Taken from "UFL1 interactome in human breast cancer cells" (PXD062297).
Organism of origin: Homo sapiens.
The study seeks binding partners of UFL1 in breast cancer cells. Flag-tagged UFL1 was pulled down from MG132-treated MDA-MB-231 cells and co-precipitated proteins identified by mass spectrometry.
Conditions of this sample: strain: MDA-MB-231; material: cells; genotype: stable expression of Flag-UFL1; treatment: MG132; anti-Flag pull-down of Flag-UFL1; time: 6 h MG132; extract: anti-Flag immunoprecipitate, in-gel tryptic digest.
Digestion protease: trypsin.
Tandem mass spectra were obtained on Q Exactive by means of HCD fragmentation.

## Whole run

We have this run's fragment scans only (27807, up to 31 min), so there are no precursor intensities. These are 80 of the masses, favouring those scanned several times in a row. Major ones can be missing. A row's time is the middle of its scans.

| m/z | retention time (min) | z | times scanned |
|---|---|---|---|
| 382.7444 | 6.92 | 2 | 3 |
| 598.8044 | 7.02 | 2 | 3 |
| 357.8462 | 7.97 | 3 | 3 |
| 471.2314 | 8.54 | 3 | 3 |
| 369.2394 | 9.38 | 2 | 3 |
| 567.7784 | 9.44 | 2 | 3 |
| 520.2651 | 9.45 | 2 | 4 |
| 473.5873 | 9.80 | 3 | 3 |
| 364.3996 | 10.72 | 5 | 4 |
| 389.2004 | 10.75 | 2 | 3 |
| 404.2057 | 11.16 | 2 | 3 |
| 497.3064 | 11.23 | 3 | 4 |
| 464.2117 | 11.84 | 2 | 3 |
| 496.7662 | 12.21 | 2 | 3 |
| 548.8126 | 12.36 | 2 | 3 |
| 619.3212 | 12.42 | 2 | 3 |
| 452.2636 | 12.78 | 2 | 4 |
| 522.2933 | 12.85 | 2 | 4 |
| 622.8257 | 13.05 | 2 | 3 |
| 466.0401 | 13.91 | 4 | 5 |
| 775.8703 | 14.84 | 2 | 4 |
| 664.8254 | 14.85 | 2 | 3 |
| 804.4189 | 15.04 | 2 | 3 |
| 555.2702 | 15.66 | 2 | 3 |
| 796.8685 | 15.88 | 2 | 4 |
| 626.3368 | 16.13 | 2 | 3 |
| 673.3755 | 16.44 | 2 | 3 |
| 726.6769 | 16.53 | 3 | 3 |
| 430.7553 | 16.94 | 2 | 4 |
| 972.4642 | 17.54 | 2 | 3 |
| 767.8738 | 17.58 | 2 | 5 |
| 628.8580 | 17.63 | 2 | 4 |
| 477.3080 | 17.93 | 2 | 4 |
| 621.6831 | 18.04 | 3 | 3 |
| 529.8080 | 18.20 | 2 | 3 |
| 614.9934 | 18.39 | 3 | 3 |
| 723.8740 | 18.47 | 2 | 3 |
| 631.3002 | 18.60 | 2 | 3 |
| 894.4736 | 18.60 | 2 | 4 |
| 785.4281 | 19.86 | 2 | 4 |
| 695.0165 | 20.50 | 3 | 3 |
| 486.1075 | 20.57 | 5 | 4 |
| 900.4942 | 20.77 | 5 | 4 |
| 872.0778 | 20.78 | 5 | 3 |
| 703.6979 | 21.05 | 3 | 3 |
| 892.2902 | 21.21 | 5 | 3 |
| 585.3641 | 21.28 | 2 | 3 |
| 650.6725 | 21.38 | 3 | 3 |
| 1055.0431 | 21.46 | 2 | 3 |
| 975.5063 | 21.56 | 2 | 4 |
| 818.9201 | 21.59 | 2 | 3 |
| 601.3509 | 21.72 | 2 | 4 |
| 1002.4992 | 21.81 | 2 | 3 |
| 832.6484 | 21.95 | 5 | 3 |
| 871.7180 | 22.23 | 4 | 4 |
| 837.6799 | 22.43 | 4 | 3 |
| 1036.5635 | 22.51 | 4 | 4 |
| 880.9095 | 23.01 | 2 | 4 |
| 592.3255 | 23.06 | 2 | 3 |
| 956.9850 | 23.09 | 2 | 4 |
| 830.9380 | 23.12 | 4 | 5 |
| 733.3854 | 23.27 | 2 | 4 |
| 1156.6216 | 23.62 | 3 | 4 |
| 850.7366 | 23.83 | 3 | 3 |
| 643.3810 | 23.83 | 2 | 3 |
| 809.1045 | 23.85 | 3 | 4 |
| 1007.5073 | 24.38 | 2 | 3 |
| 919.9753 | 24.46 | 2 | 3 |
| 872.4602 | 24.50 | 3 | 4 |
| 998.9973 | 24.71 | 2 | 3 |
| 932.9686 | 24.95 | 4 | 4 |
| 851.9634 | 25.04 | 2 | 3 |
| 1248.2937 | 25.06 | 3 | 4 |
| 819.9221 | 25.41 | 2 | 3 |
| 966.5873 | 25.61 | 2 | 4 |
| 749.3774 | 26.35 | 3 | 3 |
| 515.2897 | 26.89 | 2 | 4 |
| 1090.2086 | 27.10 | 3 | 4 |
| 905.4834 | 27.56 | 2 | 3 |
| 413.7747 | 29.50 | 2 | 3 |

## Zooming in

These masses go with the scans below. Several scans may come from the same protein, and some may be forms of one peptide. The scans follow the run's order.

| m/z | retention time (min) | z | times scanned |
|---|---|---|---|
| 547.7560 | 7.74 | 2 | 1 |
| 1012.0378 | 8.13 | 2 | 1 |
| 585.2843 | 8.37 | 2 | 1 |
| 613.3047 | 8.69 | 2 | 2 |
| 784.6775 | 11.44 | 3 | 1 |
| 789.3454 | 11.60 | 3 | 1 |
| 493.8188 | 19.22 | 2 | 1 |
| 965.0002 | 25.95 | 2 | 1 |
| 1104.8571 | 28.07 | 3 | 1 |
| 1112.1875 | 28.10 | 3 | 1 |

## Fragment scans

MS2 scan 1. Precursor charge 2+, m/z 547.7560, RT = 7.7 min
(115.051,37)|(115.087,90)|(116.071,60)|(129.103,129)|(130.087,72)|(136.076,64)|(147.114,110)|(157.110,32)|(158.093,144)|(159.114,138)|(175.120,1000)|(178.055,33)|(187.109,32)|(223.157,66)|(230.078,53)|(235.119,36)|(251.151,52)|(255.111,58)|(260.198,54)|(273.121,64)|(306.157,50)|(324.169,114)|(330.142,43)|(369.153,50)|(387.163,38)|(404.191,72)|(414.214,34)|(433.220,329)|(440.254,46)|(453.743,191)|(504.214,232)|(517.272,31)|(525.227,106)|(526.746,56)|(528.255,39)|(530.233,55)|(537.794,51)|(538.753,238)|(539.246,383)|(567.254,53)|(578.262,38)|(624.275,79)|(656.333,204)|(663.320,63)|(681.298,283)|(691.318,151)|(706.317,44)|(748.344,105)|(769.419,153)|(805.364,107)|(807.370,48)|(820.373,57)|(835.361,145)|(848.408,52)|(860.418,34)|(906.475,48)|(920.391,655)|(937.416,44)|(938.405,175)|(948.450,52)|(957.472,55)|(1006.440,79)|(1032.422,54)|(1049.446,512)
Fragment assignments:
mz,ion
175.120,y1
404.191,y3
433.220,y7²⁺
230.078,b2
691.318,b6
805.364,b7
920.391,b8
157.110,y1-H2O
158.093,y1-NH3
273.121,y2-NH3
387.163,y3-NH3
848.408,y7-NH3
663.320,a6
538.753,prec-H2O²⁺
539.246,prec-NH3²⁺
Ranked matches:
* NDPQHVNDR [0.80]
From: Leucine-rich repeat and IQ domain-containing protein 4 (LRRIQ4, A6NIV6), if the peptide is right

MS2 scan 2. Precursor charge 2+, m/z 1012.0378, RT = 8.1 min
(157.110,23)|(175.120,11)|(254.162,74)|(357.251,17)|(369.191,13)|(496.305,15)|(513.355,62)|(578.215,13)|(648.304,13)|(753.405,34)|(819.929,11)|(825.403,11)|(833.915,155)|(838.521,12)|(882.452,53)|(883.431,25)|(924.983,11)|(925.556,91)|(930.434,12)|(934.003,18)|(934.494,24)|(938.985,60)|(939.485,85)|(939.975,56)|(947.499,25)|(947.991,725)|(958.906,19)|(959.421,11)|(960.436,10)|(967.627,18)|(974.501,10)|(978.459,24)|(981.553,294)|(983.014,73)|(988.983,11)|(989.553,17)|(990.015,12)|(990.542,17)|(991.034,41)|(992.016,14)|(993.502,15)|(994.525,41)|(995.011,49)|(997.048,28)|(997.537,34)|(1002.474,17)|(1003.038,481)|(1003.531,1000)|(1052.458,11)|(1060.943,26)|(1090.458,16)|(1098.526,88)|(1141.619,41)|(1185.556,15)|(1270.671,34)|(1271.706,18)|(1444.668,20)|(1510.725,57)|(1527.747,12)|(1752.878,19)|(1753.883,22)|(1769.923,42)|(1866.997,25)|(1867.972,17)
Fragment assignments:
mz,ion
357.251,y3
513.355,y4
838.521,y7
925.556,y8
1141.619,y10
1270.671,y11
1769.923,y15
254.162,b2
496.305,b4
753.405,b6
882.452,b7
1098.526,b9
1185.556,b10
1510.725,b13
833.915,b14²⁺
938.985,b16²⁺
819.929,y14-NH3²⁺
1752.878,y15-NH3
924.983,y16-H2O²⁺
825.403,b14-NH3²⁺
1003.038,prec-H2O²⁺
1003.531,prec-NH3²⁺
939.485,b16²⁺+i
1753.883,y15-NH3+i
Ranked matches:
* RPNKQEESESPVERPLK [0.99]
From: SRSF protein kinase 1 (SRPK1, Q96SB4)

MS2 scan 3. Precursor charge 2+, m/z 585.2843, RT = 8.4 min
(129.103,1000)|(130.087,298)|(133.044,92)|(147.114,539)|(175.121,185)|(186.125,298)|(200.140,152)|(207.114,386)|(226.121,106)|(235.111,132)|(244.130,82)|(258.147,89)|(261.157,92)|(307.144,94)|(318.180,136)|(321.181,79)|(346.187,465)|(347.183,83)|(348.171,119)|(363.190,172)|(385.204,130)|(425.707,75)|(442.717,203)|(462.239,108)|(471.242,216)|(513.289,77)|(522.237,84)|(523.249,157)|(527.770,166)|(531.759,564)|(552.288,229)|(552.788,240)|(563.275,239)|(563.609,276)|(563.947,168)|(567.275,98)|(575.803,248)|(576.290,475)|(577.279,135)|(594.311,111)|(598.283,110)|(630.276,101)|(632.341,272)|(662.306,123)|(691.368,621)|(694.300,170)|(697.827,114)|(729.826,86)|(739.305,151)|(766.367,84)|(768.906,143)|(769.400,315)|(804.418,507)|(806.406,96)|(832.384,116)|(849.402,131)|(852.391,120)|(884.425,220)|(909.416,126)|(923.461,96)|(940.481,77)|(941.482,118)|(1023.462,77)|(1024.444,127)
Fragment assignments:
mz,ion
147.114,y1
261.157,y2
318.180,y3
632.341,y6
769.400,y7
385.204,y7²⁺
884.425,y8
442.717,y8²⁺
527.770,y10²⁺
739.305,b7
852.391,b8
909.416,b9
1023.462,b10
129.103,y1-H2O
130.087,y1-NH3
244.130,y2-NH3
258.147,a3
Ranked matches:
* DGIDHSNIGNK [0.99]
From: RNA-binding protein 5 (RBM5, P52756)

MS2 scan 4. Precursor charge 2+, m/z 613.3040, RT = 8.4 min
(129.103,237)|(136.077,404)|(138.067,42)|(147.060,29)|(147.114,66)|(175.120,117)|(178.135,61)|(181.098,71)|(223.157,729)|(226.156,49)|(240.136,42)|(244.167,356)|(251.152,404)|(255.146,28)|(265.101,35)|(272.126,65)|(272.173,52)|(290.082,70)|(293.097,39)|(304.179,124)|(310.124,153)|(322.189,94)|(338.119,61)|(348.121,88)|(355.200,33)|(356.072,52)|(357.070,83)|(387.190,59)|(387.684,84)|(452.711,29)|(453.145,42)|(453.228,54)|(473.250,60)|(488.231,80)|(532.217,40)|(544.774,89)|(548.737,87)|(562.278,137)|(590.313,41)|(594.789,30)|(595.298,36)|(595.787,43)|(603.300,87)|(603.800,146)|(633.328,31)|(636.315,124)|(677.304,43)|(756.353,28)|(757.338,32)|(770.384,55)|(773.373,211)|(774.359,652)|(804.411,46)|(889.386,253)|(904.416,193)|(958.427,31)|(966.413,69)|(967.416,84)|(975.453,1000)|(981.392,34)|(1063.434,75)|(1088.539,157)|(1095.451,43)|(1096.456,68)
Fragment assignments:
mz,ion
175.120,y1
272.173,y2
473.250,y4
636.315,y5
773.373,y6
387.190,y6²⁺
904.416,y7
452.711,y7²⁺
975.453,y8
488.231,y8²⁺
1088.539,y9
544.774,y9²⁺
251.152,b2
322.189,b3
453.228,b4
255.146,y2-NH3
756.353,y6-NH3
958.427,y8-NH3
304.179,b3-H2O
223.157,a2
136.077,imm(Y)
Ranked matches:
* HIAMHYSNPR [0.99]
From: RNA-binding protein 5 (RBM5, P52756)

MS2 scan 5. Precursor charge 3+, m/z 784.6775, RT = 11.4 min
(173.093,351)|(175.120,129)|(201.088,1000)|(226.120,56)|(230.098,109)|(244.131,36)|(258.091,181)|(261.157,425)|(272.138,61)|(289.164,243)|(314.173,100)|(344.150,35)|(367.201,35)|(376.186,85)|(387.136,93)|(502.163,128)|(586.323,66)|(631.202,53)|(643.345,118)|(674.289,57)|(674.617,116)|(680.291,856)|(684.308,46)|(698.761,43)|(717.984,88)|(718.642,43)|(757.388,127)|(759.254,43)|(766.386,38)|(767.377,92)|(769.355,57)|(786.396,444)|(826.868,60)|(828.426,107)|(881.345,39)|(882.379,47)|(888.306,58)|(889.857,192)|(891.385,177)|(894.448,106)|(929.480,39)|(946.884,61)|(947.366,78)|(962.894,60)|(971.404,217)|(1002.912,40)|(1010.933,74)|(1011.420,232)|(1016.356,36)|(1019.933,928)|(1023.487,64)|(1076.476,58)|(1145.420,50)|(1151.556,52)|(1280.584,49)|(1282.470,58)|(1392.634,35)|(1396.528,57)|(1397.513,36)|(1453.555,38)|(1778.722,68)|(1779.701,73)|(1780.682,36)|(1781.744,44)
Fragment assignments:
mz,ion
261.157,y2
376.186,y3
586.323,y5
643.345,y6
757.388,y7
894.448,y8
1023.487,y9
1151.556,y10
1280.584,y11
769.355,y13²⁺
826.868,y14²⁺
1781.744,y15
891.385,y15²⁺
971.404,y16²⁺
1019.933,y17²⁺
680.291,y17³⁺
1076.476,y18²⁺
717.984,y18³⁺
201.088,b2
314.173,b3
244.131,y2-NH3
882.379,y15-H2O²⁺
962.894,y16-NH3²⁺
1010.933,y17-H2O²⁺
1011.420,y17-NH3²⁺
173.093,a2
230.098,internal PC(+57.02)-CO
258.091,internal PC(+57.02)
387.136,internal PC(+57.02)E
502.163,internal PC(+57.02)ED
631.202,internal PC(+57.02)EDE
Ranked matches:
* AEIPC(+57.02)EDEQEQEHNGPLDNK [0.99]
From: SRSF protein kinase 1 (SRPK1, Q96SB4)

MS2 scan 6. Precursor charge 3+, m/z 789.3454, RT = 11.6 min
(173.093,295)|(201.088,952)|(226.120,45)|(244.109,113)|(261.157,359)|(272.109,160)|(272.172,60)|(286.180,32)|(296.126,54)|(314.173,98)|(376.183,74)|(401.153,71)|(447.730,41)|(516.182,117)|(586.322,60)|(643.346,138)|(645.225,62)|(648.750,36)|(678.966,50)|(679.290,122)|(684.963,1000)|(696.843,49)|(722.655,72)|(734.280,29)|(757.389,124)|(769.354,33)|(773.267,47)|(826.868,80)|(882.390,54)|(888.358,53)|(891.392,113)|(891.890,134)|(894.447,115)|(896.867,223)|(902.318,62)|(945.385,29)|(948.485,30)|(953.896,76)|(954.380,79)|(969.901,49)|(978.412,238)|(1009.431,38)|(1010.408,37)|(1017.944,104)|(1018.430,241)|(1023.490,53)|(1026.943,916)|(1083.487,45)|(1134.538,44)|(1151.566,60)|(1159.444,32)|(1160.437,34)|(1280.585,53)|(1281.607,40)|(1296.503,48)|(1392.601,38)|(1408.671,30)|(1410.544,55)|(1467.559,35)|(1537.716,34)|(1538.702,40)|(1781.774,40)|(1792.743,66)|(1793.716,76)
Compared with scan 5, this peptide measures about 14.00 Da heavier. Recurring here: scan 5's y8, y9, y10, y11, y13²⁺, y14²⁺, y15 and y15²⁺. Moved by the same mass, divided by the ion's charge: that scan's y16²⁺ to 978.412, y17²⁺ to 1026.943, y17³⁺ to 684.963, y18²⁺ to 1083.487, y18³⁺ to 722.655.
Fragment assignments:
mz,ion
261.157,y2
376.183,y3
586.322,y5
643.346,y6
757.389,y7
894.447,y8
447.730,y8²⁺
1023.490,y9
1151.566,y10
1280.585,y11
1408.671,y12
1537.716,y13
769.354,y13²⁺
826.868,y14²⁺
1781.774,y15
891.392,y15²⁺
978.412,y16²⁺
1026.943,y17²⁺
684.963,y17³⁺
1083.487,y18²⁺
722.655,y18³⁺
201.088,b2
314.173,b3
1134.538,y10-NH3
882.390,y15-H2O²⁺
969.901,y16-NH3²⁺
1017.944,y17-H2O²⁺
1018.430,y17-NH3²⁺
173.093,a2
286.180,a3
272.109,internal PC(+71.04)
401.153,internal PC(+71.04)E
516.182,internal PC(+71.04)ED
645.225,internal PC(+71.04)EDE
891.890,y15²⁺+i
Ranked matches:
* AEIPC(+71.04)EDEQEQEHNGPLDNK [0.90]
From: SRSF protein kinase 1 (SRPK1, Q96SB4)

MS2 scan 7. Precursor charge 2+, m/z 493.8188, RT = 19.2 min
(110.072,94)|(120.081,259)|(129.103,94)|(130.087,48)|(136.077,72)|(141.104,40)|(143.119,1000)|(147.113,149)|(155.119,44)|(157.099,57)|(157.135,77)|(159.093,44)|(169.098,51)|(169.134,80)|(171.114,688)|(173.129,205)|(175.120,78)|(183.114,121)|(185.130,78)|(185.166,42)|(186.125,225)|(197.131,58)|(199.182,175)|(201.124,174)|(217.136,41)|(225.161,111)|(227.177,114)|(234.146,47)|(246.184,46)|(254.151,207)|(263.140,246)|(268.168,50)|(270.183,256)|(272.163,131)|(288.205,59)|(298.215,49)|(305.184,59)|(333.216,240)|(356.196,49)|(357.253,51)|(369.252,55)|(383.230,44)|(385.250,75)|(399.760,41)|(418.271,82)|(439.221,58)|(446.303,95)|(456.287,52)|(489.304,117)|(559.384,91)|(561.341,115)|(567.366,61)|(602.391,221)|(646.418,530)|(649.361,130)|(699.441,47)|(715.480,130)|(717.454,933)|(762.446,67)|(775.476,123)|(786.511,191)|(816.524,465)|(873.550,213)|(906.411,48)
Fragment assignments:
mz,ion
147.113,y1
234.146,y2
305.184,y3
418.271,y4
489.304,y5
602.391,y6
715.480,y7
786.511,y8
873.550,y9
201.124,b2
272.163,b3
385.250,b4
129.103,y1-H2O
130.087,y1-NH3
183.114,b2-H2O
254.151,b3-H2O
173.129,a2
357.253,a4
298.215,internal ALL
369.252,internal ALLA
Ranked matches:
* LSALLALASK [0.99]
From: Large ribosomal subunit protein uL24m (MRPL24, Q96A35)
Probably mixed in: GLVASLISVK [z=2] - b2 171.114, y2 246.184, b3 270.183, y3 333.216, y4 446.303, y5 559.384, y6 646.418, y7 717.454, y8 816.524

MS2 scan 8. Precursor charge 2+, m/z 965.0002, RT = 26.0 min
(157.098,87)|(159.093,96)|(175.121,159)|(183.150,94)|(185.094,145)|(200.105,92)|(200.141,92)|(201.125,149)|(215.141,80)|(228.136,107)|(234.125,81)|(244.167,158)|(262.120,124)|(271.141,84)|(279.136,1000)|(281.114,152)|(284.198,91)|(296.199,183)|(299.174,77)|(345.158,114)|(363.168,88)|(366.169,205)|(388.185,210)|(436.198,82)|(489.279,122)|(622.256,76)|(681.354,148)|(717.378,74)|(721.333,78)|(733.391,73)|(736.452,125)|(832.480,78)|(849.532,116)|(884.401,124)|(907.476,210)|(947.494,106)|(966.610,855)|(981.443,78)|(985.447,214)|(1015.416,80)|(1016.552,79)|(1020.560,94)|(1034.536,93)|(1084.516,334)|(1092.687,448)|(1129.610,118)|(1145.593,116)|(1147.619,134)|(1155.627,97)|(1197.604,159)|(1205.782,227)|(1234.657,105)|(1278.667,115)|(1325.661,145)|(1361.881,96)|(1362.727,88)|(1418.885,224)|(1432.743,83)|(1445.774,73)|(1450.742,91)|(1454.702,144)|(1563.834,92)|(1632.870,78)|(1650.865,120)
Fragment assignments:
mz,ion
279.136,y2
366.169,y3
228.136,b2
299.174,b3
832.480,b8
947.494,b9
1034.536,b10
1147.619,b11
1278.667,b12
1450.742,b14
1563.834,b15
1650.865,b16
1129.610,b11-H2O
681.354,b13-H2O²⁺
1432.743,b14-H2O
200.141,a2
Ranked matches:
* NIAPHTVVDSIMTALSPY [0.99]
From: RNA-binding protein 5 (RBM5, P52756)

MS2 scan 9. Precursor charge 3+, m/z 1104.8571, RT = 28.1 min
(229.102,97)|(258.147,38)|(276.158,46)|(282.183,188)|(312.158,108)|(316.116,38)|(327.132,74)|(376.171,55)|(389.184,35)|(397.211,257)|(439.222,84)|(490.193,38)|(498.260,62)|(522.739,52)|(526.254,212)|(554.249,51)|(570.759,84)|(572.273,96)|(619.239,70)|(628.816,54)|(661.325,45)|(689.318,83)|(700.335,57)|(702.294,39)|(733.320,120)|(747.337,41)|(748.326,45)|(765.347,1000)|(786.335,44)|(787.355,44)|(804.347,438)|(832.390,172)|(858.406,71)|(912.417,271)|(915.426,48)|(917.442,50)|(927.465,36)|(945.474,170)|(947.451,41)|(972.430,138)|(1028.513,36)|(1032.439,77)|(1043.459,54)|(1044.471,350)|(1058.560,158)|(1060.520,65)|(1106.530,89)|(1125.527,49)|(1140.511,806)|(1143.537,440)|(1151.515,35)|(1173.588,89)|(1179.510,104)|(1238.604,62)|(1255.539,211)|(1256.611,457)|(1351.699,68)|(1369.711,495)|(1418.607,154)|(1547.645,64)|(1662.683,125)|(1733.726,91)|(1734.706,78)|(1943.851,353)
Fragment assignments:
mz,ion
276.158,y2
439.222,y3
554.249,y4
765.347,y6
912.417,y7
1043.459,y8
1140.511,y9
570.759,y9²⁺
1255.539,y10
1418.607,y11
1547.645,y12
1662.683,y13
1733.726,y14
1943.851,y16
972.430,y16²⁺
312.158,b3
700.335,b7
858.406,b9
915.426,b10
1044.471,b11
1143.537,b12
1369.711,b14
258.147,y2-H2O
747.337,y6-H2O
748.326,y6-NH3
1125.527,b12-H2O
1238.604,b13-H2O
1351.699,b14-H2O
229.102,internal PM
282.183,internal PLA
316.116,internal ADE
327.132,internal PND
376.171,internal PMF
389.184,internal PSGF
397.211,internal PLAD
490.193,internal PNDY
526.254,internal PLADE
619.239,internal PNDYE
689.318,internal PLADEY
702.294,internal PMFPND
Ranked matches:
* DPVPSGFSAGEVLIPLADEYDPMFPNDYEK [0.99]
From: Splicing factor 45 (RBM17, Q96I25)

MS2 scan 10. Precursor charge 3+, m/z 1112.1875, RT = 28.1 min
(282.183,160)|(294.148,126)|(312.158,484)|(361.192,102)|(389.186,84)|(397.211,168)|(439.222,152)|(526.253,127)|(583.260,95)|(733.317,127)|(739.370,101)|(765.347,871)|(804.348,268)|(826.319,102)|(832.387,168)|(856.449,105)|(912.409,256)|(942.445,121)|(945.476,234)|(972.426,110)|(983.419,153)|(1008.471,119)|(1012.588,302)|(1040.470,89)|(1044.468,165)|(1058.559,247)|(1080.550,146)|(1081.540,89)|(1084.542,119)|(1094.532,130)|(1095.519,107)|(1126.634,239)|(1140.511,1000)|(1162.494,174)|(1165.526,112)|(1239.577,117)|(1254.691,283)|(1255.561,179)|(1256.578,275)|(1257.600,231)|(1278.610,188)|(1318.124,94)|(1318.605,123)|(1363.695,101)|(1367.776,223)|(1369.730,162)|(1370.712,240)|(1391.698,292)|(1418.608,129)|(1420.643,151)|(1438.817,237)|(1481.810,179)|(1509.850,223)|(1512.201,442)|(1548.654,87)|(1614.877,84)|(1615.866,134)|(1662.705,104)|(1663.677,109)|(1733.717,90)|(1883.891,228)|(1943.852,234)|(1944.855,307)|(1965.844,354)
Fragment assignments:
mz,ion
439.222,y3
765.347,y6
912.409,y7
1140.511,y9
1418.608,y11
1733.717,y14
1943.852,y16
972.426,y16²⁺
1318.124,y23²⁺
1512.201,y27²⁺
1008.471,y27³⁺
312.158,b3
1165.526,b12
1278.610,b13
1391.698,b14
294.148,b3-H2O
1363.695,a14
282.183,internal PLA
389.186,internal PSGF
397.211,internal PLAD
526.253,internal PLADE
1944.855,y16+i
Ranked matches:
* DPVPSGFSAGEVLIPLADEYDPMFPNDYEK and a sodium ion in place of a proton (+21.982 Da), position not fixed by the fragments [0.40]
From: Splicing factor 45 (RBM17, Q96I25), if the peptide is right

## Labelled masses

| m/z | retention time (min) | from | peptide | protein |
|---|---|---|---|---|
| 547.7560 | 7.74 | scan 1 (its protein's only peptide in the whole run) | NDPQHVNDR (uncertain) | LRRIQ4, if the peptide is right (rests on one peptide) |
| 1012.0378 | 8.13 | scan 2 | RPNKQEESESPVERPLK | SRPK1 |
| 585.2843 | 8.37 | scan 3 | DGIDHSNIGNK | RBM5 |
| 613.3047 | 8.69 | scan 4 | HIAMHYSNPR | RBM5 |
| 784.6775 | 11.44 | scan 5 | AEIPC(+57.02)EDEQEQEHNGPLDNK | SRPK1 |
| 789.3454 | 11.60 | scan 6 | AEIPC(+71.04)EDEQEQEHNGPLDNK | SRPK1 |
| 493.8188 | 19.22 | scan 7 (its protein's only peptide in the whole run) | LSALLALASK | MRPL24 (rests on one peptide) |
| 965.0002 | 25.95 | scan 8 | NIAPHTVVDSIMTALSPY | RBM5 |
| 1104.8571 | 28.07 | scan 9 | DPVPSGFSAGEVLIPLADEYDPMFPNDYEK | RBM17 |
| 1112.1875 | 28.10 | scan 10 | DPVPSGFSAGEVLIPLADEYDPMFPNDYEK and a sodium ion in place of a proton (+21.982 Da), position not fixed by the fragments (only a guess) | RBM17, if the peptide is right |

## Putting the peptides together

- Scans 2, 5 and 6: 2 peptides of SRSF protein kinase 1 (SRPK1, Q96SB4). These scans cover residues 302-318 and 451-470 of its 655 residues.
- Scans 3, 4 and 8: 3 peptides of RNA-binding protein 5 (RBM5, P52756). These scans cover residues 170-179, 237-254 and 739-749 of its 815 residues.